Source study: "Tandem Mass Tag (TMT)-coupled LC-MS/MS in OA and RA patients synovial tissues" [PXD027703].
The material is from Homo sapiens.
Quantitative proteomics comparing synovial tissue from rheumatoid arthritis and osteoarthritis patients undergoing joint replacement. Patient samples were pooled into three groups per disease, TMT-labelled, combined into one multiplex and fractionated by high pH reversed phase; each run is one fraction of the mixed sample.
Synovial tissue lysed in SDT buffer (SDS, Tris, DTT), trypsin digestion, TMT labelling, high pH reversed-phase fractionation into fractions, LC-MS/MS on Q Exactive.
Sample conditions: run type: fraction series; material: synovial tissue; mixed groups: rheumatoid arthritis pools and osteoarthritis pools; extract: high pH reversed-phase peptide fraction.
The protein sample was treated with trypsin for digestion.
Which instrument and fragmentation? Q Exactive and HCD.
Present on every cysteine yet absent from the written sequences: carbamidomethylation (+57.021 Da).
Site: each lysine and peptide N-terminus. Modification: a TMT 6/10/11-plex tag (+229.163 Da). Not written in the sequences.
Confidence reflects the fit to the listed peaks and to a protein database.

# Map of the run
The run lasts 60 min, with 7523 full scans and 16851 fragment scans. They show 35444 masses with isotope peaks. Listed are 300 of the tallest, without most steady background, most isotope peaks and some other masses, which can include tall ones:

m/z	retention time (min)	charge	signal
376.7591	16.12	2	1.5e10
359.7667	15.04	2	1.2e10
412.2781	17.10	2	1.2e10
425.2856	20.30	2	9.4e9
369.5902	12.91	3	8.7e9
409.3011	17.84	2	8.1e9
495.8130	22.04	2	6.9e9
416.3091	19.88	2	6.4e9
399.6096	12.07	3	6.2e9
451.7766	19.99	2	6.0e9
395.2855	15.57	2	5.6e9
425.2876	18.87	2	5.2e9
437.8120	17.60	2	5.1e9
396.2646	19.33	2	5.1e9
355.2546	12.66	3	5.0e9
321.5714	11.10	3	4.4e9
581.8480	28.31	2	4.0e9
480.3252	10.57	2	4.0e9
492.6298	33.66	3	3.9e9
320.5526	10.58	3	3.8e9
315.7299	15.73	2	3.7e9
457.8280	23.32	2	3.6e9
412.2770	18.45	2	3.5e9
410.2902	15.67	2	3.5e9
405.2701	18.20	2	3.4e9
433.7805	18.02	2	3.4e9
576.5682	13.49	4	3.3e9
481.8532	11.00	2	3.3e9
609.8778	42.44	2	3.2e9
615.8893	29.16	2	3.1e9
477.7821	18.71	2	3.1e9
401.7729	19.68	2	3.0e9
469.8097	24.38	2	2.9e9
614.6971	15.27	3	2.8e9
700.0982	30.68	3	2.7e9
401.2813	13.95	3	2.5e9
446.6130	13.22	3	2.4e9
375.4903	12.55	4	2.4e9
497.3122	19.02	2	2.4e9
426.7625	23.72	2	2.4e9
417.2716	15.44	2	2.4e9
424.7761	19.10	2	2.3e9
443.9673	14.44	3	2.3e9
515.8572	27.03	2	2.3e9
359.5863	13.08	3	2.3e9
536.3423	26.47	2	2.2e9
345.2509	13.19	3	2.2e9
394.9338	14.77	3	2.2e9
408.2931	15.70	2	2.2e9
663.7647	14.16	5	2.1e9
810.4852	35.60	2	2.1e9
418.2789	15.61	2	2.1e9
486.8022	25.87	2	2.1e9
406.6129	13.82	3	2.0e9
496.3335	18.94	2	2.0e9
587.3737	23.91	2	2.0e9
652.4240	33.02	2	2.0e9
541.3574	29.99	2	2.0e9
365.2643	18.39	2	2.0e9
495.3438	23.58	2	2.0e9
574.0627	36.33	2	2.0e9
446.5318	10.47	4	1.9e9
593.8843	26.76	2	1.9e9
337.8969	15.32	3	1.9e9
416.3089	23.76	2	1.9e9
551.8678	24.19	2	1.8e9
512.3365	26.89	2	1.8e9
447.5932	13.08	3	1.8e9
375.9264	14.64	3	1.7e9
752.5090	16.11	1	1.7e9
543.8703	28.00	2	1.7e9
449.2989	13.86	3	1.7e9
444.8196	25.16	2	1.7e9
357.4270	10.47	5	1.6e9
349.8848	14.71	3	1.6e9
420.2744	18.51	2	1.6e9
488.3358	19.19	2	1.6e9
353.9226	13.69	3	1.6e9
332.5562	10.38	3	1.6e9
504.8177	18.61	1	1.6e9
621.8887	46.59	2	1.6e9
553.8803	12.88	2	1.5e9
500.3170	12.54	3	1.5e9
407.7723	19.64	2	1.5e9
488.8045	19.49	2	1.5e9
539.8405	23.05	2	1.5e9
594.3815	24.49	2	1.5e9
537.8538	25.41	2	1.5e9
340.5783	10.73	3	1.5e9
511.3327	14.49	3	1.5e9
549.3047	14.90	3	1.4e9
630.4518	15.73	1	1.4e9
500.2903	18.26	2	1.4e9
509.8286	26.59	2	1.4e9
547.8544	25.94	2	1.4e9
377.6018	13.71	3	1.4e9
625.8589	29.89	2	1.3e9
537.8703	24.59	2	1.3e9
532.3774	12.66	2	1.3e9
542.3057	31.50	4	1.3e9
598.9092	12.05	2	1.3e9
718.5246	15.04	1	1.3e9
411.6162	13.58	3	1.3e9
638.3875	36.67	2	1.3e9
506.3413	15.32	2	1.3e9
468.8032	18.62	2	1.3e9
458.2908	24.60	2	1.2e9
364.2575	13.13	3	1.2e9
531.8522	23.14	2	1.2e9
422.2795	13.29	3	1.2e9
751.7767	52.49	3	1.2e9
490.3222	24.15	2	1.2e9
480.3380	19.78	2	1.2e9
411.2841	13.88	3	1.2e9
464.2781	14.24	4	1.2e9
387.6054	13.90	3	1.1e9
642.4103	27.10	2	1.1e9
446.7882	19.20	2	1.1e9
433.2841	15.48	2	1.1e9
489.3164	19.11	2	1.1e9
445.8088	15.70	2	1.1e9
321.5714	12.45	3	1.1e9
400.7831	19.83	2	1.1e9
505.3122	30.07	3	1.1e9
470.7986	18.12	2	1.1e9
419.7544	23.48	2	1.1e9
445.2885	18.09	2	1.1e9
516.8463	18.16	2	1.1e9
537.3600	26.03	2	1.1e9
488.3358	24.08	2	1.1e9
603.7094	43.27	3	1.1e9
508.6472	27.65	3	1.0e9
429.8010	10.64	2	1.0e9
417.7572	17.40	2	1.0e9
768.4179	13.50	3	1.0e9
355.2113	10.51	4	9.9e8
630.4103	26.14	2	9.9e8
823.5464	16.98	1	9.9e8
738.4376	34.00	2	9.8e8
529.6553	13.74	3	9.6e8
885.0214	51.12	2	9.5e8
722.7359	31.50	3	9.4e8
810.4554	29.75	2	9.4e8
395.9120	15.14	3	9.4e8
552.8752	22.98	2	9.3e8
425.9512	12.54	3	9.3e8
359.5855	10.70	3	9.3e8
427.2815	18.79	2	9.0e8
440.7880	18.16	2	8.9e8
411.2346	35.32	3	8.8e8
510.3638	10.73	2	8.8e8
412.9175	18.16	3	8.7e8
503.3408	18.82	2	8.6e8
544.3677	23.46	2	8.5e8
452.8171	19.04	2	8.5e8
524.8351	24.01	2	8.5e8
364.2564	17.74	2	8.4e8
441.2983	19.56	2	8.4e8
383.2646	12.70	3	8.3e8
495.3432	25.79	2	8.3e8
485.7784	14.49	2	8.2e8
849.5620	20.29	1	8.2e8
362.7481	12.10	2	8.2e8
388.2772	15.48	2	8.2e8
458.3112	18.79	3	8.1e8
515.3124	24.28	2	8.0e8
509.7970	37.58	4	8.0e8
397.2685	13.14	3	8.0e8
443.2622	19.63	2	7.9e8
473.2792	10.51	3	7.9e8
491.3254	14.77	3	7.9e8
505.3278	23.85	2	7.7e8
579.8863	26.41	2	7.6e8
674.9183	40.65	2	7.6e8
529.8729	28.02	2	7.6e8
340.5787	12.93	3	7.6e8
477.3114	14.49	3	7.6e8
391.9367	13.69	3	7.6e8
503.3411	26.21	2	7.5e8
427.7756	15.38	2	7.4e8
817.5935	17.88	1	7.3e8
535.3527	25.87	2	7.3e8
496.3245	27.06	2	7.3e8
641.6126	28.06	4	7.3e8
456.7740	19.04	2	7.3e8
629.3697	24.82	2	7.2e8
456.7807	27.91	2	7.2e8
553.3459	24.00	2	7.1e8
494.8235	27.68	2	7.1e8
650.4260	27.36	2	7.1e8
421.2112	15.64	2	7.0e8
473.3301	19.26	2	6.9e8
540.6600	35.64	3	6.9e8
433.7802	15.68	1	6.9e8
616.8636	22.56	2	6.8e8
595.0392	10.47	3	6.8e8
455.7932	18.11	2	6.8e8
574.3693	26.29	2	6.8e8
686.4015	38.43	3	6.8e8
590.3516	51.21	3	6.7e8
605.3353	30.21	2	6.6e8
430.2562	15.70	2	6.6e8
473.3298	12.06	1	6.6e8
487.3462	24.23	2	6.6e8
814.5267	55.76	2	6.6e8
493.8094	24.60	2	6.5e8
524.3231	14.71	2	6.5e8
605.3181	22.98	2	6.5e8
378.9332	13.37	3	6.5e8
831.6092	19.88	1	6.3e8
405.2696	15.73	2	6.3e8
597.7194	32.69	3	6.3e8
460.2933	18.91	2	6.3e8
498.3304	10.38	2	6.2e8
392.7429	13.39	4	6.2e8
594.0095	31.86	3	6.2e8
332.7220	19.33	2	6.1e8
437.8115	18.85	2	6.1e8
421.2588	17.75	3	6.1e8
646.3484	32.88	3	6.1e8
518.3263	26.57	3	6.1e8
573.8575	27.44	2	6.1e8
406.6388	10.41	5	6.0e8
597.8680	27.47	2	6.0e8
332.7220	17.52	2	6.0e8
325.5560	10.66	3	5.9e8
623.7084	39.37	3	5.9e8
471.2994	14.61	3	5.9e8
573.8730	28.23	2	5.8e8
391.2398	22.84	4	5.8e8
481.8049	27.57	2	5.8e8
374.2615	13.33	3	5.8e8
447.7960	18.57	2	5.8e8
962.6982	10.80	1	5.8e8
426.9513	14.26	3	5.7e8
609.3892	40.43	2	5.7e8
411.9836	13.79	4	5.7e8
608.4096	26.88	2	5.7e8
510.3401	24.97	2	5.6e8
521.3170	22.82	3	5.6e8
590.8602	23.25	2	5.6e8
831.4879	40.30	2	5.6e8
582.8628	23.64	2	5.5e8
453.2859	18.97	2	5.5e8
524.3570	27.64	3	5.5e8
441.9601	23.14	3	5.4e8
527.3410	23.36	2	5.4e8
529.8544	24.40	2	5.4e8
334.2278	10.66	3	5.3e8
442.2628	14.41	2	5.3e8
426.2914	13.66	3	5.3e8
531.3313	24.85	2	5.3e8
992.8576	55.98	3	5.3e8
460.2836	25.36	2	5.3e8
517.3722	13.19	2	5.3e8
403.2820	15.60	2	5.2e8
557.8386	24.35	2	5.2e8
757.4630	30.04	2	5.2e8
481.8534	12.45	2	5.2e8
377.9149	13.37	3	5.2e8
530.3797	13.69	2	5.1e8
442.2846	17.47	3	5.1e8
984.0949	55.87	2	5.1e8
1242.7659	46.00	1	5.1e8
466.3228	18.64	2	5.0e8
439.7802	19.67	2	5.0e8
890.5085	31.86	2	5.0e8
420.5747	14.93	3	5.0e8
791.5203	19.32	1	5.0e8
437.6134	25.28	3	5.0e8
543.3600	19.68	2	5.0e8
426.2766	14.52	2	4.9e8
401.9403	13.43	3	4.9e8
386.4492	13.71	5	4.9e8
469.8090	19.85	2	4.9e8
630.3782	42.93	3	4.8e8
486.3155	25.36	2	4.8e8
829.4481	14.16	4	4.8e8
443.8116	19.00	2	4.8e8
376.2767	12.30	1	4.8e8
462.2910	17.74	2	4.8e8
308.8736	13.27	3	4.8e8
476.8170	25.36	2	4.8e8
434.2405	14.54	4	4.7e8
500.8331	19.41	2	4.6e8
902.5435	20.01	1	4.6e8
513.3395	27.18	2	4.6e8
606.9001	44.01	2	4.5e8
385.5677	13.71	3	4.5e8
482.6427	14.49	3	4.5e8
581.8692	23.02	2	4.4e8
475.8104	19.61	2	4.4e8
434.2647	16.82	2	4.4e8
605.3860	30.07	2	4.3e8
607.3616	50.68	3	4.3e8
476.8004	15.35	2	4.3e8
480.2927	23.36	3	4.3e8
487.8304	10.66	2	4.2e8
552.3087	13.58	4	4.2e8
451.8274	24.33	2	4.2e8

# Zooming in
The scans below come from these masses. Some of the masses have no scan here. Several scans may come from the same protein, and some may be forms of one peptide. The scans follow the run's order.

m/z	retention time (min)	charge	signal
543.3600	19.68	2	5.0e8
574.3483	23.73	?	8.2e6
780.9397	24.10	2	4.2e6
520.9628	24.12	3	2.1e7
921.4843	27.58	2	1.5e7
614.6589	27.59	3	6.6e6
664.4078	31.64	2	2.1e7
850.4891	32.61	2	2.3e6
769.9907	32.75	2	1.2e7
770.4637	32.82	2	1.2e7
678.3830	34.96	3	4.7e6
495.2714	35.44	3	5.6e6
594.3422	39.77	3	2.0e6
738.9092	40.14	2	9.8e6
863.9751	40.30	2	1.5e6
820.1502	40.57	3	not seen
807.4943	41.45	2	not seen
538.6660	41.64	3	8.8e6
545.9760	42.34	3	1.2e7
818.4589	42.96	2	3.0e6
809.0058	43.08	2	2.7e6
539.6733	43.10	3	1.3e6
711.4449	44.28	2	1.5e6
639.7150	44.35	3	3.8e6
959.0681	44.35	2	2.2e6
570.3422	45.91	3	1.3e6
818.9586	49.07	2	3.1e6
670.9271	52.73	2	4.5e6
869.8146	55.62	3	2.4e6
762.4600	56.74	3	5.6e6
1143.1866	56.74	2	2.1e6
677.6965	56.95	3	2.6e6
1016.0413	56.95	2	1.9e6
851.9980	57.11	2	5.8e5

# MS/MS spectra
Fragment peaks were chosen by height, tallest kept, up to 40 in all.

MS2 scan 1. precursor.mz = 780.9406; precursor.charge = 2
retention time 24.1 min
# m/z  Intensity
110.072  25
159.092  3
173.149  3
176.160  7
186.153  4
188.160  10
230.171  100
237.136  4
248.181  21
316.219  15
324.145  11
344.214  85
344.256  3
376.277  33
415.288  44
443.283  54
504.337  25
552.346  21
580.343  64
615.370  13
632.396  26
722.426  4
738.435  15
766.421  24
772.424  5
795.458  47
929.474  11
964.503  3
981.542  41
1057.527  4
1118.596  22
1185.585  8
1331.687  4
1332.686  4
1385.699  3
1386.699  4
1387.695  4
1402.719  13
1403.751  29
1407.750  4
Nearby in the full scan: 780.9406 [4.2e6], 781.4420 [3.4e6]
Best match: NVHWYQQK
How sure: secure, 99%
Close rivals: nothing close
Identified fragments:
- y1, 376.277
- y2, 504.337
- y3, 632.396
- y4, 795.458
- y5, 981.542
- y6, 1118.596
- b1, 344.214
- b2, 443.283
- b3, 580.343
- b4, 766.421
- y3-NH3, 615.370
- y5-NH3, 964.503
- a1, 316.219
- a2, 415.288
- a3, 552.346
- p-NH3^2, 772.424
- internal-VH, 237.136
- internal-HW, 324.145
- H immonium, 110.072
- W immonium, 159.092
- cleaved tag, 230.171

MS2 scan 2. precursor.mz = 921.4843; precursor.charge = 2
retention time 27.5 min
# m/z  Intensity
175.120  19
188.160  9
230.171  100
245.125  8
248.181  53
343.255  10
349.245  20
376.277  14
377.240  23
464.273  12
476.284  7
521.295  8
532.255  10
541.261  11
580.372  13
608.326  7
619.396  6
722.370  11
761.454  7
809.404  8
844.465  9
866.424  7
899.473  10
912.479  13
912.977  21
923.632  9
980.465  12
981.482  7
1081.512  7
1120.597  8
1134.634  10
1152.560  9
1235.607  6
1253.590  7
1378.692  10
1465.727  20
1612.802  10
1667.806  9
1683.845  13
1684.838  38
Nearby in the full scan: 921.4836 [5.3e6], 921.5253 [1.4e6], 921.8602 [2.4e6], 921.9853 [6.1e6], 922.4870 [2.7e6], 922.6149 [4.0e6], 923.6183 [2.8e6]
Best match: FSGSNSGNTATLTISR
How sure: secure, 99%
Close rivals: nothing close
Identified fragments:
- y1, 175.120
- y4, 476.284
- y7, 761.454
- y11, 1120.597
- y14, 1378.692
- y15, 1465.727
- b1, 377.240
- b2, 464.273
- b3, 521.295
- b4, 608.326
- b5, 722.370
- b6, 809.404
- b7, 866.424
- b8, 980.465
- b9, 1081.512
- b10, 1152.560
- b11, 1253.590
- y2-NH3, 245.125
- a1, 349.245
- p-H2O^2, 912.479
- p-NH3^2, 912.977
- cleaved tag, 230.171

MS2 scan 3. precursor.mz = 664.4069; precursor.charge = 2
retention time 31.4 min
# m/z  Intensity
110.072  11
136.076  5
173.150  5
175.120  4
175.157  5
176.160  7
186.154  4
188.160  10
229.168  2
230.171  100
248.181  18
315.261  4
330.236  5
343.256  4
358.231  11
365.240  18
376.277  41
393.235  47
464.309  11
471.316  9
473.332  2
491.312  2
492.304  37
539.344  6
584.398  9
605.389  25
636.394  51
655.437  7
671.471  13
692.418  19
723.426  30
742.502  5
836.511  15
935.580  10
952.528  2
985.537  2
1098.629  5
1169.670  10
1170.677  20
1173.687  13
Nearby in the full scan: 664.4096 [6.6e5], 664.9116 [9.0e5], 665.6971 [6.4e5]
Best match: YVLSPYK
How sure: secure, 99%
Close rivals: nothing close
Identified fragments:
- y1, 376.277
- y2, 539.344
- y3, 636.394
- y4, 723.426
- y5, 836.511
- y6, 935.580
- b1, 393.235
- b2, 492.304
- b3, 605.389
- b4, 692.418
- a1, 365.240
- a2, 464.309
- Y immonium, 136.076
- cleaved tag, 230.171
Likely co-fragmented peptide: QILAPVVK, 2+, precursor 663.45. Ions: b2 471.316, b3 584.398, b4 655.437, y4 671.471, y5 742.502

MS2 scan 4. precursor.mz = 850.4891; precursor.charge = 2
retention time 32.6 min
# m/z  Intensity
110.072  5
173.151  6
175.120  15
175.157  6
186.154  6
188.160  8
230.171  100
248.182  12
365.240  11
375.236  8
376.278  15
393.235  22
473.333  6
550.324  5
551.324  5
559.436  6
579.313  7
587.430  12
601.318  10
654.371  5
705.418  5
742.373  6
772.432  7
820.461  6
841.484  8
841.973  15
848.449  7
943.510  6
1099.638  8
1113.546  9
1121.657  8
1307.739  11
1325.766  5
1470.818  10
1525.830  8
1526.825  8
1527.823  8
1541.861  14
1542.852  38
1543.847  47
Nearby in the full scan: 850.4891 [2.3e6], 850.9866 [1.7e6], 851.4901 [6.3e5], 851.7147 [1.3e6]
Best match: YWYKPEISR
How sure: secure, 99%
Close rivals: nothing close
Identified fragments:
- y1, 175.120
- y3, 375.236
- y7, 1121.657
- y8, 1307.739
- y8^2, 654.371
- b1, 393.235
- b2, 579.313
- b3, 742.373
- b4, 1099.638
- b4^2, 550.324
- b8, 1525.830
- a1, 365.240
- a2, 551.324
- p-H2O^2, 841.484
- p-NH3^2, 841.973
- cleaved tag, 230.171
- b8 iso1, 1526.825
- b8 iso2, 1527.823

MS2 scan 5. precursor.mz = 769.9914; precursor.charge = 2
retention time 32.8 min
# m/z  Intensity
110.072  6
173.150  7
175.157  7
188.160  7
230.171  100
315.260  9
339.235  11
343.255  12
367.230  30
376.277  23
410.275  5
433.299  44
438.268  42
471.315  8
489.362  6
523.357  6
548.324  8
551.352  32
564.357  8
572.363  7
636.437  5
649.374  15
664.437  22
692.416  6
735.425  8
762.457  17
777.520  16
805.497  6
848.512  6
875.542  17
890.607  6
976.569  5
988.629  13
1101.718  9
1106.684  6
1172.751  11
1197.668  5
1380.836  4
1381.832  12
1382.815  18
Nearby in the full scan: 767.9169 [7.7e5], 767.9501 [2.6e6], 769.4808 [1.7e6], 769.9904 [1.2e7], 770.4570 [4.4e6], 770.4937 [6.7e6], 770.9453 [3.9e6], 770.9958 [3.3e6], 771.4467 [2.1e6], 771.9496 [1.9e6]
Best match: HAIILLTDGK
How sure: secure, 99%
Close rivals: nothing close
Identified fragments:
- y1, 376.277
- y2, 433.299
- y3, 548.324
- y4, 649.374
- y5, 762.457
- y6, 875.542
- y7, 988.629
- y8, 1101.718
- y9, 1172.751
- b1, 367.230
- b2, 438.268
- b3, 551.352
- b4, 664.437
- b5, 777.520
- b6, 890.607
- b8, 1106.684
- a1, 339.235
- a2, 410.275
- a3, 523.357
- a4, 636.437
- H immonium, 110.072
- cleaved tag, 230.171

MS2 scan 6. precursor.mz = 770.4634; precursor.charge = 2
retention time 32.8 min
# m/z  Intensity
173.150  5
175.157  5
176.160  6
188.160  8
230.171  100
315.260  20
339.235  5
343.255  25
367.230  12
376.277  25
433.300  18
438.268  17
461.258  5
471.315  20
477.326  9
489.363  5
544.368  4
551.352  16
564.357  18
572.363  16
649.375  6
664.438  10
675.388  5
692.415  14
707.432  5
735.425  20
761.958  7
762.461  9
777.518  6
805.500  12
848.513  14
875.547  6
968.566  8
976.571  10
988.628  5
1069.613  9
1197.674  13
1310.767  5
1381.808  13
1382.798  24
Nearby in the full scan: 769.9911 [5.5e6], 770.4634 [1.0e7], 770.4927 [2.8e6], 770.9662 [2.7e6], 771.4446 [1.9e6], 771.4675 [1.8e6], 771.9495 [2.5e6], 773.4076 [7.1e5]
Best match: IQTYLQSTK
How sure: secure, 99%
Close rivals: nothing close
Identified fragments:
- y1, 376.277
- y2, 477.326
- y3, 564.357
- y4, 692.415
- y5, 805.500
- y6, 968.566
- y7, 1069.613
- y8, 1197.674
- b1, 343.255
- b2, 471.315
- b3, 572.363
- b4, 735.425
- b5, 848.513
- b6, 976.571
- y4-NH3, 675.388
- a1, 315.260
- a3, 544.368
- a4, 707.432
- p-NH3^2, 761.958
- cleaved tag, 230.171
- p-NH3^2 iso1, 762.461

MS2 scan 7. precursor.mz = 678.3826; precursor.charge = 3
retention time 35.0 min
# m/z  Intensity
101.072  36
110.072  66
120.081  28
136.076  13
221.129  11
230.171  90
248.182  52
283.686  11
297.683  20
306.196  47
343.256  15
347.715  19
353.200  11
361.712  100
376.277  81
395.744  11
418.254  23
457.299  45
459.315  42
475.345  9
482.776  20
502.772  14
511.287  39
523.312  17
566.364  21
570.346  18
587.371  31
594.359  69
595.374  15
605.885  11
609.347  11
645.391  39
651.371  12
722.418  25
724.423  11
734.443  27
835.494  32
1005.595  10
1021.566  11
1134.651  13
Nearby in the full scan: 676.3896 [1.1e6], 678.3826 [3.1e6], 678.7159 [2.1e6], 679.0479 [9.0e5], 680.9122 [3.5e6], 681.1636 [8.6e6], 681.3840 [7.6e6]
Best match: LNHQLEGLTFQM[Oxidation]K
How sure: secure, 99%
Close rivals: nothing close
Identified fragments:
- y1, 376.277
- y2, 523.312
- y3, 651.371
- b1, 343.256
- b2, 457.299
- b3, 594.359
- b3^2, 297.683
- b4, 722.418
- b4^2, 361.712
- b5, 835.494
- b5^2, 418.254
- b6^2, 482.776
- b7, 1021.566
- b7^2, 511.287
- b8, 1134.651
- y2-CH4SO, 459.315
- y3-CH4SO, 587.371
- y4-CH4SO, 734.443
- y7-CH4SO, 1005.595
- b4-NH3^2, 353.200
- b7-NH3^2, 502.772
- b9-H2O^2, 609.347
- a3, 566.364
- Q immonium, 101.072
- H immonium, 110.072
- F immonium, 120.081
- cleaved tag, 230.171

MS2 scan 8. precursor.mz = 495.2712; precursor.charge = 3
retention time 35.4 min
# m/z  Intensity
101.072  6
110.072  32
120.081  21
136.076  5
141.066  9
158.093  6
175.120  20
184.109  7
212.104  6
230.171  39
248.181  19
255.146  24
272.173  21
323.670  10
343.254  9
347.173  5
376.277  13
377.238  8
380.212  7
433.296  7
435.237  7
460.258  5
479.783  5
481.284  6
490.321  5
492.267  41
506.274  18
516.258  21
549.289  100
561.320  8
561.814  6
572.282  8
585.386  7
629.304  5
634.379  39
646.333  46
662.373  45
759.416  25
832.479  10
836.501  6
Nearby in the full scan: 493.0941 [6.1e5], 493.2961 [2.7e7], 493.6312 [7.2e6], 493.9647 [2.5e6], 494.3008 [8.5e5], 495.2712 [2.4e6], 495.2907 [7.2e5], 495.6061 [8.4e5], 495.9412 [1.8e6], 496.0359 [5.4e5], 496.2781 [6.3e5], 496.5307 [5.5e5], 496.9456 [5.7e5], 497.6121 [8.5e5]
Best match: FDSEKAGDR as its M+1 isotope
How sure: probable, 95%
Close rivals: nothing close
Identified fragments:
- y1, 175.120
- y3, 347.173
- b1, 377.238
- b2, 492.267
- y1-NH3, 158.093
- b8-NH3^2, 646.333
- F immonium, 120.081
- cleaved tag, 230.171

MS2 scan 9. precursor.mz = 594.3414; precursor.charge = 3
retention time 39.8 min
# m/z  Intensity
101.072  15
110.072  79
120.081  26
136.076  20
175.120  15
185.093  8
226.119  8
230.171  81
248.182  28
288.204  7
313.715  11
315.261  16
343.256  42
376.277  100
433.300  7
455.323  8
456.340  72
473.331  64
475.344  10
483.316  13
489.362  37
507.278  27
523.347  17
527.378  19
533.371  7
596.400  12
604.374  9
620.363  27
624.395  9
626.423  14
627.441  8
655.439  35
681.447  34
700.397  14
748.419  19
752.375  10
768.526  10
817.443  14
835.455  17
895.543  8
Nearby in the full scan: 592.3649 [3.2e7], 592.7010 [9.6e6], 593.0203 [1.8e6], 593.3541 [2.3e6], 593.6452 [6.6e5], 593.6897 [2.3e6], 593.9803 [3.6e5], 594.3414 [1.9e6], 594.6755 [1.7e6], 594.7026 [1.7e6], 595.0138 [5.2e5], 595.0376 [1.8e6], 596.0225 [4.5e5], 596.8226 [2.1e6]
Best match: NYIQSLTQMPK
How sure: secure, 99%
Close rivals: nothing close
Identified fragments:
- y1, 376.277
- y2, 473.331
- y3, 604.374
- b2, 507.278
- b3, 620.363
- b4, 748.419
- b5, 835.455
- y2-H2O, 455.323
- b5-H2O, 817.443
- Q immonium, 101.072
- Y immonium, 136.076
- cleaved tag, 230.171
Likely co-fragmented peptide: ILAQITGTEHLK, 3+, precursor 594.70. Ions: b2 456.340, y2 489.362, b3 527.378, y3 626.423, b4 655.439, b5 768.526

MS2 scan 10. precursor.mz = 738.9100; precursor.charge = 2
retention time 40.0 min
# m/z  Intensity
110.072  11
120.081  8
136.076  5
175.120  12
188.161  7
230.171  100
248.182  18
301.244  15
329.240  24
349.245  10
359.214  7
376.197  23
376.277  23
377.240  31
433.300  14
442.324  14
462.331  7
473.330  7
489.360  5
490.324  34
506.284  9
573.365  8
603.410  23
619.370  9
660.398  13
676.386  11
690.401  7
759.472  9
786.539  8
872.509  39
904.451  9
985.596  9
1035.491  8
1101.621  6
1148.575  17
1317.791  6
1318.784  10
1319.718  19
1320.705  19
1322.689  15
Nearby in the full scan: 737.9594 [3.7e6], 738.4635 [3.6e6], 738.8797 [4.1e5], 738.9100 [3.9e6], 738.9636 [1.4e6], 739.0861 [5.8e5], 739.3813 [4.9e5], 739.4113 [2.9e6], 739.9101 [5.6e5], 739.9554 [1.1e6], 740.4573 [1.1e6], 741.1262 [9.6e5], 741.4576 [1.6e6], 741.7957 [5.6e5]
Best match: VLMSVLNDNSR
How sure: secure, 99%
Close rivals: nothing close
Identified fragments:
- y1, 175.120
- y3, 376.197
- y8, 904.451
- y9, 1035.491
- y10, 1148.575
- b1, 329.240
- b2, 442.324
- b3, 573.365
- b4, 660.398
- b5, 759.472
- b8, 1101.621
- a1, 301.244
- cleaved tag, 230.171
Likely co-fragmented peptide: FILPVNEGK, 2+, precursor 737.96. Ions: y1 376.277, y2 433.300, b2 490.324, b3 603.410, y4 676.386, y6 872.509, y7 985.596

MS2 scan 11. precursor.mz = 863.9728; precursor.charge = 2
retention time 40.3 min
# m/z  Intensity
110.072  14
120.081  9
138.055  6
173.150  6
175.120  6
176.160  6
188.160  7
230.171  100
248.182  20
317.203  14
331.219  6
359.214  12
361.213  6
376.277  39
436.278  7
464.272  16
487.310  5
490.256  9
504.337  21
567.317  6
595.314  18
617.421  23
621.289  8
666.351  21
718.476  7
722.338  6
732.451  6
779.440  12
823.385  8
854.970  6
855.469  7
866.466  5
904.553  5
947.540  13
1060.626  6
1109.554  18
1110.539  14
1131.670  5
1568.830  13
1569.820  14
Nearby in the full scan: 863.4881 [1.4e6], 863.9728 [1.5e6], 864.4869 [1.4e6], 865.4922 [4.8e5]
Best match: EMMTTWTLQK
How sure: secure, 99%
Close rivals: nothing close
Identified fragments:
- y1, 376.277
- y2, 504.337
- y3, 617.421
- y4, 718.476
- y5, 904.553
- b1, 359.214
- b2, 490.256
- b3, 621.289
- b4, 722.338
- b5, 823.385
- y2-NH3, 487.310
- a1, 331.219
- p-H2O^2, 854.970
- p-NH3^2, 855.469
- cleaved tag, 230.171
Likely co-fragmented peptide: SFMALSQDIQK, 2+, precursor 863.49. Ions: b2 464.272, b3 595.314, b4 666.351, y4 732.451, b5 779.440, b6 866.466, y6 947.540, y7 1060.626, b8 1109.554

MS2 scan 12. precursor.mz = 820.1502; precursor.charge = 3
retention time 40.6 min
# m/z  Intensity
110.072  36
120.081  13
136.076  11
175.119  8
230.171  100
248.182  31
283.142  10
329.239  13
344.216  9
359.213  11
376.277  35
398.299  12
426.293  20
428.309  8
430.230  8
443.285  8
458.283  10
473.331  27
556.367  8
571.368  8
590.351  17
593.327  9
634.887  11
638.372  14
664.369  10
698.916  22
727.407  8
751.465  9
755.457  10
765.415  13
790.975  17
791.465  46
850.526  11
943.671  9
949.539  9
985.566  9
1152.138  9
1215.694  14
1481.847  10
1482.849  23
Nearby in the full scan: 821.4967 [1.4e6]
Best match: GDVKPLAEQIAITAGCK
How sure: secure, 99%
Close rivals: nothing close
Identified fragments:
- y1, 376.277
- y3, 593.327
- y4, 664.369
- y5, 765.415
- y7, 949.539
- b8^2, 634.887
- b9^2, 698.916
- b10^2, 755.457
- b11^2, 790.975
- cleaved tag, 230.171

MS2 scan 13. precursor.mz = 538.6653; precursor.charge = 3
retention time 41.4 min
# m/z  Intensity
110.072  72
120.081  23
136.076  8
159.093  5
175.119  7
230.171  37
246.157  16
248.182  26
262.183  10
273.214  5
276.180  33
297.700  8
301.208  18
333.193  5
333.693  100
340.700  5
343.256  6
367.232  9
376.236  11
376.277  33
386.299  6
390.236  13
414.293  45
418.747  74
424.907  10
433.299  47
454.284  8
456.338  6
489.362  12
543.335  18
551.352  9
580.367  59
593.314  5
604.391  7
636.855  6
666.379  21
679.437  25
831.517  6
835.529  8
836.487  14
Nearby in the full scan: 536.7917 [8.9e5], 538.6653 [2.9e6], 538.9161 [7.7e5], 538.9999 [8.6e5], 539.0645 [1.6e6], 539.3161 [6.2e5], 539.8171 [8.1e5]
Best match: AIHDLGVVFGK
How sure: secure, 99%
Close rivals: nothing close
Identified fragments:
- y1, 376.277
- y2, 433.299
- y3, 580.367
- y4, 679.437
- y6, 835.529
- b1, 301.208
- b2, 414.293
- b3, 551.352
- b3^2, 276.180
- b4, 666.379
- b4^2, 333.693
- b5^2, 390.236
- b6, 836.487
- b6^2, 418.747
- a1, 273.214
- a2, 386.299
- H immonium, 110.072
- F immonium, 120.081
- cleaved tag, 230.171

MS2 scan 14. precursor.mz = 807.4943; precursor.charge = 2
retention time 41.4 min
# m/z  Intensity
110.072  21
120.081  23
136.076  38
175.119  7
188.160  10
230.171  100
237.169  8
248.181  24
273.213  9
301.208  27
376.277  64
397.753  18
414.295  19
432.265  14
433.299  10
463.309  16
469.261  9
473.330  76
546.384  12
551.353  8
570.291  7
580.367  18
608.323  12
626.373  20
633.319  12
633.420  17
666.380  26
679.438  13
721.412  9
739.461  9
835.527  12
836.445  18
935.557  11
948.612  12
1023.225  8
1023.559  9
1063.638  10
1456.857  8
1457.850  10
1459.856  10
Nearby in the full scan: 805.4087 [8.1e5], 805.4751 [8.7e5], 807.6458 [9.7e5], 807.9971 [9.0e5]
The same neutral mass as scan 13, in a different charge state and at about the same time. The peaks in common include that scan's b2, b3, b4, y1, y2, y3, y4 and y6.
Best match: AIHDLGVVFGK
How sure: secure, 99%
Close rivals: nothing close
Identified fragments:
- y1, 376.277
- y2, 433.299
- y3, 580.367
- y4, 679.438
- y6, 835.527
- y7, 948.612
- y8, 1063.638
- b1, 301.208
- b2, 414.295
- b3, 551.353
- b4, 666.380
- b7, 935.557
- a1, 273.213
- H immonium, 110.072
- F immonium, 120.081
- cleaved tag, 230.171

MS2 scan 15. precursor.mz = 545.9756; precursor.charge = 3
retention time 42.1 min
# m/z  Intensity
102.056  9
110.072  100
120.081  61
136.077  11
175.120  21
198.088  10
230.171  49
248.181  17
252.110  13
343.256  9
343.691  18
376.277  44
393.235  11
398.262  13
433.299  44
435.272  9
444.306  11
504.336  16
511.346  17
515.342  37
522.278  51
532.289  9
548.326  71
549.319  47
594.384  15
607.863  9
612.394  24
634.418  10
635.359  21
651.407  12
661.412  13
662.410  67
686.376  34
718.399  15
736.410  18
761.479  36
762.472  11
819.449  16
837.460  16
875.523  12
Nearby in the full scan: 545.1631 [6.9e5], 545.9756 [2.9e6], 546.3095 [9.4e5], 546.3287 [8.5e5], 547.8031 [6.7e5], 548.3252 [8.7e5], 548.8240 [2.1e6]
Best match: YEITTIHNLFR
How sure: secure, 99%
Close rivals: nothing close
Identified fragments:
- y1, 175.120
- y3, 435.272
- y4, 549.319
- y5, 686.376
- y5^2, 343.691
- b1, 393.235
- b2, 522.278
- b3, 635.359
- b4, 736.410
- b5, 837.460
- y4-NH3, 532.289
- b4-H2O, 718.399
- b5-H2O, 819.449
- internal-HN, 252.110
- E immonium, 102.056
- H immonium, 110.072
- F immonium, 120.081
- Y immonium, 136.077
- cleaved tag, 230.171

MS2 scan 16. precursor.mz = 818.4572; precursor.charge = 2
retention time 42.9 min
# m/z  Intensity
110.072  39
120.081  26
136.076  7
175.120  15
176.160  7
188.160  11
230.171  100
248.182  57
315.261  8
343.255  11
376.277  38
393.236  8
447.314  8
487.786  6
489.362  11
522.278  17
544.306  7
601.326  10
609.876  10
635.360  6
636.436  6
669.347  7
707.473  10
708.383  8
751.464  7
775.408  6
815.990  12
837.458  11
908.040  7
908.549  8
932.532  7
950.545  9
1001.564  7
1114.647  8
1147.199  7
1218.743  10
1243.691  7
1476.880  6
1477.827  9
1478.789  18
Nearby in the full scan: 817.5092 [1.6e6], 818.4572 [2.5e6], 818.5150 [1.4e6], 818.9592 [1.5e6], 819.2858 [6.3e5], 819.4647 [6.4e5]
Same neutral mass as scan 15, in a different charge state. Recurring here: scan 15's b1, b2, b3, b5 and y1.
Best match: YEITTIHNLFR
How sure: secure, 99%
Close rivals: nothing close
Identified fragments:
- y1, 175.120
- y8, 1001.564
- y9, 1114.647
- y10, 1243.691
- b1, 393.236
- b2, 522.278
- b3, 635.360
- b5, 837.458
- b6, 950.545
- b7^2, 544.306
- b8^2, 601.326
- y5-NH3, 669.347
- b6-H2O, 932.532
- H immonium, 110.072
- F immonium, 120.081
- Y immonium, 136.076
- cleaved tag, 230.171

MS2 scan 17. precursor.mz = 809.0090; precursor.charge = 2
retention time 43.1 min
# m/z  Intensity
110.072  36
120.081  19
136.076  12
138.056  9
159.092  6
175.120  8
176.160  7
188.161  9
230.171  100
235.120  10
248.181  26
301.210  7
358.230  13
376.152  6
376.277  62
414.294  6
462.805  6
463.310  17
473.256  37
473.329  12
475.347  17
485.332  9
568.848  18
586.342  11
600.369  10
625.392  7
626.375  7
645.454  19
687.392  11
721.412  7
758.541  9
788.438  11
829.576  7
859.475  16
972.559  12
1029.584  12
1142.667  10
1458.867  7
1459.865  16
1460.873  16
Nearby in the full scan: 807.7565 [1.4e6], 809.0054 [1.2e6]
Best match: QDLTTALGLVK
How sure: secure, 99%
Close rivals: nothing close
Identified fragments:
- y1, 376.277
- y2, 475.347
- y4, 645.454
- y5, 758.541
- y6, 829.576
- b1, 358.230
- b2, 473.256
- b3, 586.342
- b4, 687.392
- b5, 788.438
- b6, 859.475
- b7, 972.559
- b8, 1029.584
- b9, 1142.667
- cleaved tag, 230.171

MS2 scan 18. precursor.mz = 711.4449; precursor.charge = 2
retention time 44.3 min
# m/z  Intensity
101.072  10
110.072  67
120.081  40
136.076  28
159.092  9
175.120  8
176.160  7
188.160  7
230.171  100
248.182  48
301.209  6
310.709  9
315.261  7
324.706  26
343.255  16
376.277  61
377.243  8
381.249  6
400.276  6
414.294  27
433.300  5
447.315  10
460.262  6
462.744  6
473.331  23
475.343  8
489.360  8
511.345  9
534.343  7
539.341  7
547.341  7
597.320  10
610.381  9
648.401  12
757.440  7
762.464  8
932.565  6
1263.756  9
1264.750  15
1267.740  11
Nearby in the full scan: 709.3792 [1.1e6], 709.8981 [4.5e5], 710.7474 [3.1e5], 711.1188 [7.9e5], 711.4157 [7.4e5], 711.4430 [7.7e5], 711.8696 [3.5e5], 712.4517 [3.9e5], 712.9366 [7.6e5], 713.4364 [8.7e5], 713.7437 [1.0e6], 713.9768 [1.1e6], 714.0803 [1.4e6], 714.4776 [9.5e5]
Best match: FLGLEVTGK
How sure: secure, 99%
Close rivals: nothing close
Identified fragments:
- y1, 376.277
- y2, 433.300
- y3, 534.343
- y5, 762.464
- y7, 932.565
- b1, 377.243
- b3, 547.341
- F immonium, 120.081
- cleaved tag, 230.171

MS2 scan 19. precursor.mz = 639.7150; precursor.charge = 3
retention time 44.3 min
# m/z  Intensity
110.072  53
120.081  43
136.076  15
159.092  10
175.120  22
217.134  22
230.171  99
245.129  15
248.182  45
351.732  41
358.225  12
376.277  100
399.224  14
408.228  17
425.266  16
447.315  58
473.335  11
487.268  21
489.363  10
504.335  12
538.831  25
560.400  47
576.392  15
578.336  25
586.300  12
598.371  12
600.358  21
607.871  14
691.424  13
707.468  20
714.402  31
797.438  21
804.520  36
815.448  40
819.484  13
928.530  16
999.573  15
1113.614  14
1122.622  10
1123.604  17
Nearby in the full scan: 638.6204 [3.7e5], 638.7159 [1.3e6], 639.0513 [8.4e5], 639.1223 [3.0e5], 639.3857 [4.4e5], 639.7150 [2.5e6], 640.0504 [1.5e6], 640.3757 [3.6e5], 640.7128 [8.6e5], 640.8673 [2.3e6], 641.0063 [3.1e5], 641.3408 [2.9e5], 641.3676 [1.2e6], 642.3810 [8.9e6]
Best match: QELNTLANPFLAK
How sure: secure, 99%
Close rivals: nothing close
Identified fragments:
- y1, 376.277
- y2, 447.315
- y3, 560.400
- y4, 707.468
- y5, 804.520
- b1, 358.225
- b2, 487.268
- b3, 600.358
- b4, 714.402
- b5, 815.448
- b6, 928.530
- b7, 999.573
- b8, 1113.614
- b5-H2O, 797.438
- internal-PF-CO, 217.134
- internal-PF, 245.129
- F immonium, 120.081
- cleaved tag, 230.171

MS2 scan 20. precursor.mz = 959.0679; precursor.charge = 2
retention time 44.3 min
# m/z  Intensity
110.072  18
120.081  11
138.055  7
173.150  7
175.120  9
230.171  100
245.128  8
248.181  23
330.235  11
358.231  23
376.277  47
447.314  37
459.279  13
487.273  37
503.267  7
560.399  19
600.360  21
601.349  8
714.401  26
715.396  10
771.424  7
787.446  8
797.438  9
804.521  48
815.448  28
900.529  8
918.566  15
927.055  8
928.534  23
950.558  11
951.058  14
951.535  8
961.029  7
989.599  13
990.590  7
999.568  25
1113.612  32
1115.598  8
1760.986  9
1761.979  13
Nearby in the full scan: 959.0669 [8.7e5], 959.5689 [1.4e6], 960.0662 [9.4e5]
Same neutral mass as scan 19, in a different charge state and at about the same time. The peaks in common include that scan's b5, b6, b7, b8, y1, y2, y3 and y5.
Best match: QELNTLANPFLAK
How sure: secure, 99%
Close rivals: nothing close
Identified fragments:
- y1, 376.277
- y2, 447.314
- y3, 560.399
- y5, 804.521
- y6, 918.566
- y7, 989.599
- b1, 358.231
- b2, 487.273
- b3, 600.360
- b4, 714.401
- b5, 815.448
- b6, 928.534
- b7, 999.568
- b8, 1113.612
- b5-H2O, 797.438
- a1, 330.235
- a2, 459.279
- p-NH3^2, 950.558
- internal-PF, 245.128
- F immonium, 120.081
- cleaved tag, 230.171
- p-NH3^2 iso1, 951.058

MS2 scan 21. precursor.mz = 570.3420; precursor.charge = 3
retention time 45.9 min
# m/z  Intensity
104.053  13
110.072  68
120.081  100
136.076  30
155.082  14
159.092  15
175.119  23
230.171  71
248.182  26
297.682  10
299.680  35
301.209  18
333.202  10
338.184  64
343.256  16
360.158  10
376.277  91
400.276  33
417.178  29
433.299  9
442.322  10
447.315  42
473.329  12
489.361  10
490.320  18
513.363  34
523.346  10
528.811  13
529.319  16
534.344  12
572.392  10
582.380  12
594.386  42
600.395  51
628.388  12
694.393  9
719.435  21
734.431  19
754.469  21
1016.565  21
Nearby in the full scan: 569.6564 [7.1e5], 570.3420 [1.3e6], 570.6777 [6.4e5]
Best match: AVISPGFDVFAK
How sure: secure, 99%
Close rivals: nothing close
Identified fragments:
- y1, 376.277
- y2, 447.315
- y3, 594.386
- b1, 301.209
- b2, 400.276
- b3, 513.363
- b4, 600.395
- b6, 754.469
- b8, 1016.565
- b4-H2O, 582.380
- internal-PG, 155.082
- internal-PGFD, 417.178
- F immonium, 120.081
- cleaved tag, 230.171

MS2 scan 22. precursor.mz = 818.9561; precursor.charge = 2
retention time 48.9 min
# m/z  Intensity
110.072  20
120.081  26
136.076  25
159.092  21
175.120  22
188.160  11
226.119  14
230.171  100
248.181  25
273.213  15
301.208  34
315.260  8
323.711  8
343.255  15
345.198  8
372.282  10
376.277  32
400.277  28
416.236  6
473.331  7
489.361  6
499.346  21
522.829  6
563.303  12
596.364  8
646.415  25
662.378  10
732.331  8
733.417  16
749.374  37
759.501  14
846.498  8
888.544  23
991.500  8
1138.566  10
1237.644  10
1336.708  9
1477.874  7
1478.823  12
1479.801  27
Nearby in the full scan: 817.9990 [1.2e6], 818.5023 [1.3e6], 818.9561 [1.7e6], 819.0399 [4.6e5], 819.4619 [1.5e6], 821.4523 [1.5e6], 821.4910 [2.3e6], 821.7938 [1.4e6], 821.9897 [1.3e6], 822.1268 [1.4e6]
Best match: AVVFLEPQWYR
How sure: secure, 99%
Close rivals: nothing close
Identified fragments:
- y1, 175.120
- y5, 749.374
- y7, 991.500
- y8, 1138.566
- y9, 1237.644
- y10, 1336.708
- b1, 301.208
- b2, 400.277
- b3, 499.346
- b4, 646.415
- b5, 759.501
- b6, 888.544
- a1, 273.213
- a2, 372.282
- internal-PQ, 226.119
- F immonium, 120.081
- Y immonium, 136.076
- W immonium, 159.092
- cleaved tag, 230.171

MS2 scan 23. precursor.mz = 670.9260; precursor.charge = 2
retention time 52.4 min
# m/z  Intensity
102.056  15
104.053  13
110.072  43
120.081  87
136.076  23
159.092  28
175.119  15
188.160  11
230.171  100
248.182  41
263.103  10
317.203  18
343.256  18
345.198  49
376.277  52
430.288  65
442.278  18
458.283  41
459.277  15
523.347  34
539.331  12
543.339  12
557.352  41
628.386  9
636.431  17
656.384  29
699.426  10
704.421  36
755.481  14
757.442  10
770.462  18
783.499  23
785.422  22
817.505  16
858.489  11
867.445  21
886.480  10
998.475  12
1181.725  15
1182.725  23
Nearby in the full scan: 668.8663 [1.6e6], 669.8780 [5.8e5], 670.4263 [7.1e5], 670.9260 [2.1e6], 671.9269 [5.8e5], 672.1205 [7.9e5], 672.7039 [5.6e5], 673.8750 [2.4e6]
Best match: DLVFIFK as its M+1 isotope
How sure: secure, 99%
Close rivals: nothing close
Identified fragments:
- y1, 376.277
- y2, 523.347
- y3, 636.431
- y4, 783.499
- b1, 345.198
- b2, 458.283
- b3, 557.352
- b4, 704.421
- b5, 817.505
- a1, 317.203
- a2, 430.288
- F immonium, 120.081
- cleaved tag, 230.171

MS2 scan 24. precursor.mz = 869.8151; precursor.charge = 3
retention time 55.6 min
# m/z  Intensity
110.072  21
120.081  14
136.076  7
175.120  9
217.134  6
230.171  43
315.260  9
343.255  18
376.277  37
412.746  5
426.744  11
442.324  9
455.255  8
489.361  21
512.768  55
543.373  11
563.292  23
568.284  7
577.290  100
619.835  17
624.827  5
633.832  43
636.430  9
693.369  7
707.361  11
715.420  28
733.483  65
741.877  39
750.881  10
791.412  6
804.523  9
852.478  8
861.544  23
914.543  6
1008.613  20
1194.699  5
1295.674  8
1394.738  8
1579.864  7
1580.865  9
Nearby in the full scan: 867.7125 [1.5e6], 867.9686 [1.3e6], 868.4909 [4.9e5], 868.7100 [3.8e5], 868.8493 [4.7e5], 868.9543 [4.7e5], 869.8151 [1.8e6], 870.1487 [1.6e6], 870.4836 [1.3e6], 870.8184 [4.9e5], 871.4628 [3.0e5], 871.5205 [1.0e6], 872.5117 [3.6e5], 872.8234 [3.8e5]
Best match: TVIGDHGDELFSVFGAPFLK
How sure: secure, 99%
Close rivals: nothing close
Identified fragments:
- y1, 376.277
- y2, 489.361
- y3, 636.430
- y4, 733.483
- y5, 804.523
- y6, 861.544
- y7, 1008.613
- b3, 543.373
- b5, 715.420
- b6, 852.478
- b6^2, 426.744
- b7^2, 455.255
- b8^2, 512.768
- b9^2, 577.290
- b10^2, 633.832
- b11^2, 707.361
- b12^2, 750.881
- b9-H2O^2, 568.284
- b10-H2O^2, 624.827
- b12-H2O^2, 741.877
- b13-H2O^2, 791.412
- H immonium, 110.072
- F immonium, 120.081
- cleaved tag, 230.171

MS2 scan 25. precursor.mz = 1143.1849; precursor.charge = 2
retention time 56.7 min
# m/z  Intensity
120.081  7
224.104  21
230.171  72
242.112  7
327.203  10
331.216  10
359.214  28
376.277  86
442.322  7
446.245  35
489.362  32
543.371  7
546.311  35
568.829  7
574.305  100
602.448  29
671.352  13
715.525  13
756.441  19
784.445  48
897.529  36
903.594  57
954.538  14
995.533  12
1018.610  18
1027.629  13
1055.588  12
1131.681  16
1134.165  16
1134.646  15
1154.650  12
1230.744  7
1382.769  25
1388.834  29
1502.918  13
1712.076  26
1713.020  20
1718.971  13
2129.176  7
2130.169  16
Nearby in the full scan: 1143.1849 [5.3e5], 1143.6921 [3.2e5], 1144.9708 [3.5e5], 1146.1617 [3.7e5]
Best match: ESQPLLGTVIDGMLLLK
How sure: secure, 99%
Close rivals: nothing close
Identified fragments:
- y1, 376.277
- y2, 489.362
- y3, 602.448
- y4, 715.525
- y6, 903.594
- y7, 1018.610
- y8, 1131.681
- y11, 1388.834
- y14, 1712.076
- b1, 359.214
- b2, 446.245
- b3, 574.305
- b4, 671.352
- b5, 784.445
- b6, 897.529
- b7, 954.538
- b8, 1055.588
- b9, 1154.650
- b11, 1382.769
- a1, 331.216
- a3, 546.311
- p-H2O^2, 1134.165
- p-NH3^2, 1134.646
- cleaved tag, 230.171

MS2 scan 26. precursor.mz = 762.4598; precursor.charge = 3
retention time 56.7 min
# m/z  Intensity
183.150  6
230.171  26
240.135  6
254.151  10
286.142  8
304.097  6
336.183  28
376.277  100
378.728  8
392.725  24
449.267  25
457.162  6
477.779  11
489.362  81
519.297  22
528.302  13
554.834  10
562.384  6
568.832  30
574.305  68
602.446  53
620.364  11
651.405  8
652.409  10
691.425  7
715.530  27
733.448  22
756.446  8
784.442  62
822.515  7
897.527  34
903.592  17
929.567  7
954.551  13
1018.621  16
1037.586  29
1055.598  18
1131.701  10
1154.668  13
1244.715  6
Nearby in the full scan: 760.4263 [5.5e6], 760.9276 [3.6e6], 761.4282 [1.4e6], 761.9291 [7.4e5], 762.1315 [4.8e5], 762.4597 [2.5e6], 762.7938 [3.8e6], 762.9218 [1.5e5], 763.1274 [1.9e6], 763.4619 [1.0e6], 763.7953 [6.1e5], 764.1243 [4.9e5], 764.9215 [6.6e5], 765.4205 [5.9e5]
Same neutral mass as scan 25, at another charge and at about the same time. Shared peaks include scan 25's b9, y1, y2, y3, y4, y6, y7 and y8.
Best match: ESQPLLGTVIDGMLLLK
How sure: secure, 99%
Close rivals: nothing close
Identified fragments:
- y1, 376.277
- y2, 489.362
- y3, 602.446
- y4, 715.530
- y6, 903.592
- y7, 1018.621
- y8, 1131.701
- b3, 574.305
- b5, 784.442
- b6, 897.527
- b7, 954.551
- b8, 1055.598
- b9, 1154.668
- b8-H2O, 1037.586
- a5, 756.446
- internal-IDG, 286.142
- internal-DGM, 304.097
- cleaved tag, 230.171

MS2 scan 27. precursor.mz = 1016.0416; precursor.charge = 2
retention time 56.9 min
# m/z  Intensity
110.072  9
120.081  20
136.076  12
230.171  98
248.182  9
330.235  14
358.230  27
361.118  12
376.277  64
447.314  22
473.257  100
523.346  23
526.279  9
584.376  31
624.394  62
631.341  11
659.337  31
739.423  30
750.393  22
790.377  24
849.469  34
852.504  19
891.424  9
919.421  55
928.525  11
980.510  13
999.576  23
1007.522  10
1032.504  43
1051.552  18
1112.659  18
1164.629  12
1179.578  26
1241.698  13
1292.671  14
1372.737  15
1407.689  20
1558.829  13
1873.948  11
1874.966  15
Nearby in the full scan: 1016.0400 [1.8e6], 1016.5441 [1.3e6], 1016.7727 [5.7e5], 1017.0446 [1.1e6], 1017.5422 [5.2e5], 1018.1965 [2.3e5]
Best match: QDWMELFIDTFK
How sure: secure, 99%
Close rivals: nothing close
Identified fragments:
- y1, 376.277
- y2, 523.346
- y3, 624.394
- y4, 739.423
- y5, 852.504
- y6, 999.576
- y7, 1112.659
- y8, 1241.698
- y9, 1372.737
- y10, 1558.829
- b1, 358.230
- b2, 473.257
- b3, 659.337
- b4, 790.377
- b5, 919.421
- b6, 1032.504
- b7, 1179.578
- b8, 1292.671
- b9, 1407.689
- a1, 330.235
- a3, 631.341
- a5, 891.424
- p-NH3^2, 1007.522
- F immonium, 120.081
- cleaved tag, 230.171

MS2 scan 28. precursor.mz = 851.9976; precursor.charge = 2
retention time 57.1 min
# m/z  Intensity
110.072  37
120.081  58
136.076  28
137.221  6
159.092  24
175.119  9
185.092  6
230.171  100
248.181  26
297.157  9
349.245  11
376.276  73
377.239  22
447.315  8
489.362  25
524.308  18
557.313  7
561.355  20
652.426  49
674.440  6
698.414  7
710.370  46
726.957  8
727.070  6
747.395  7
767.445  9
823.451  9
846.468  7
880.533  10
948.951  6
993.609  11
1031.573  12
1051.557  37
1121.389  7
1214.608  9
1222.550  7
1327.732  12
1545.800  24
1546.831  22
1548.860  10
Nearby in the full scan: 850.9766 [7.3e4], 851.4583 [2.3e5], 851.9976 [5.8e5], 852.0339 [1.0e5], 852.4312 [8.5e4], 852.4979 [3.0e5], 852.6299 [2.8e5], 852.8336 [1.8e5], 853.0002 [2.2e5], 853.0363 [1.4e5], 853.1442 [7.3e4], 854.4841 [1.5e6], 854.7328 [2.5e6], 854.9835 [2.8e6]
Best match: FFADLLDYIK
How sure: secure, 99%
Close rivals: nothing close
Identified fragments:
- y1, 376.276
- y2, 489.362
- y3, 652.426
- y4, 767.445
- y5, 880.533
- y6, 993.609
- b1, 377.239
- b2, 524.308
- b4, 710.370
- b5, 823.451
- b7, 1051.557
- b8, 1214.608
- b9, 1327.732
- a1, 349.245
- F immonium, 120.081
- Y immonium, 136.076
- cleaved tag, 230.171

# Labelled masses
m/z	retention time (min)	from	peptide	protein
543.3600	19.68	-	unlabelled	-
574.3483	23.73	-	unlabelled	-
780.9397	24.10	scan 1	NVHWYQQK	IGLV3-9
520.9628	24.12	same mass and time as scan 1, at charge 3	NVHWYQQK	IGLV3-9
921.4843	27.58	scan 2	FSGSNSGNTATLTISR	IGLV3-9 (or a close relative)
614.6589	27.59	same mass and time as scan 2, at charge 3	FSGSNSGNTATLTISR	IGLV3-9 (or a close relative)
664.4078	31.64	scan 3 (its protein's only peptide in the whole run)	YVLSPYK	C5 (rests on one peptide)
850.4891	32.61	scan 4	YWYKPEISR	TNS1
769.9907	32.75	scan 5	HAIILLTDGK	C2
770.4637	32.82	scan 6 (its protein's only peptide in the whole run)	IQTYLQSTK	CMPK1 (rests on one peptide)
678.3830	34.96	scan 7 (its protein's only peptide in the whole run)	LNHQLEGLTFQM[Oxidation]K	APOA4 (rests on one peptide)
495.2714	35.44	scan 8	FDSEKAGDR as its M+1 isotope	PSMC3
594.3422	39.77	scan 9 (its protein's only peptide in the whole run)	NYIQSLTQMPK	MAPK14 (rests on one peptide)
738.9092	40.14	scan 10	VLMSVLNDNSR	C2
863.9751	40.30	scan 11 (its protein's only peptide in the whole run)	EMMTTWTLQK	ERAP2 (rests on one peptide)
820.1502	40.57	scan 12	GDVKPLAEQIAITAGCK	CES1
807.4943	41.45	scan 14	AIHDLGVVFGK	TNS1
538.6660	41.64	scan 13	AIHDLGVVFGK	TNS1
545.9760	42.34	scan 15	YEITTIHNLFR	SERPIND1
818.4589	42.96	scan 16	YEITTIHNLFR	SERPIND1
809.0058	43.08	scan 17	QDLTTALGLVK	ARHGEF2
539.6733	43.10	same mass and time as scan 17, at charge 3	QDLTTALGLVK	ARHGEF2
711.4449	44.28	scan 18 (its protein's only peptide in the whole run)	FLGLEVTGK	MMP3 (or a close relative) (rests on one peptide)
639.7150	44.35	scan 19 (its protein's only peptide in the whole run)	QELNTLANPFLAK	AHSP (rests on one peptide)
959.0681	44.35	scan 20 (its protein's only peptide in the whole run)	QELNTLANPFLAK	AHSP (rests on one peptide)
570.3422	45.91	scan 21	AVISPGFDVFAK	C2
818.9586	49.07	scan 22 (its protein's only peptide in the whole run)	AVVFLEPQWYR	FCGR3A (rests on one peptide)
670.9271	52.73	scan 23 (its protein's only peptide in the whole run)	DLVFIFK as its M+1 isotope	MMP3 (rests on one peptide)
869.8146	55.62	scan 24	TVIGDHGDELFSVFGAPFLK	CES1
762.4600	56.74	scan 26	ESQPLLGTVIDGMLLLK	CES1
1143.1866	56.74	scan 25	ESQPLLGTVIDGMLLLK	CES1
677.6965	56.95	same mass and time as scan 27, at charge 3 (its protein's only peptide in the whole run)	QDWMELFIDTFK	COL6A2 (rests on one peptide)
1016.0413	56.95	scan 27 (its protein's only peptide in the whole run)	QDWMELFIDTFK	COL6A2 (rests on one peptide)
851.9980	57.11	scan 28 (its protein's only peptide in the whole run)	FFADLLDYIK	HPRT1 (rests on one peptide)

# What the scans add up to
- Scans 1 and 2: 2 peptides of Immunoglobulin lambda variable 3-9 (IGLV3-9, A0A075B6K5). These scans cover residues 50-57 and 80-95 of its 115 residues. 1 of the peptides could also come from a close relative.
- Scans 4, 13 and 14: 2 peptides of Tensin-1 (TNS1, Q9HBL0). These scans cover residues 397-407 and 1566-1574 of its 1839 residues.
- Scans 5, 10 and 21: 3 peptides of Complement C2 (C2, P06681). These scans cover residues 304-314, 369-378 and 538-549 of its 752 residues.
- Scans 12, 24, 25 and 26: 3 peptides of Liver carboxylesterase 1 (CES1, P23141). These scans cover residues 259-275, 314-330 and 463-482 of its 567 residues.
- Scans 18 and 23: 2 peptides of Stromelysin-1 (MMP3, P08254). These scans cover residues 70-78 and 350-356 of its 477 residues. 1 of the peptides could also come from a close relative.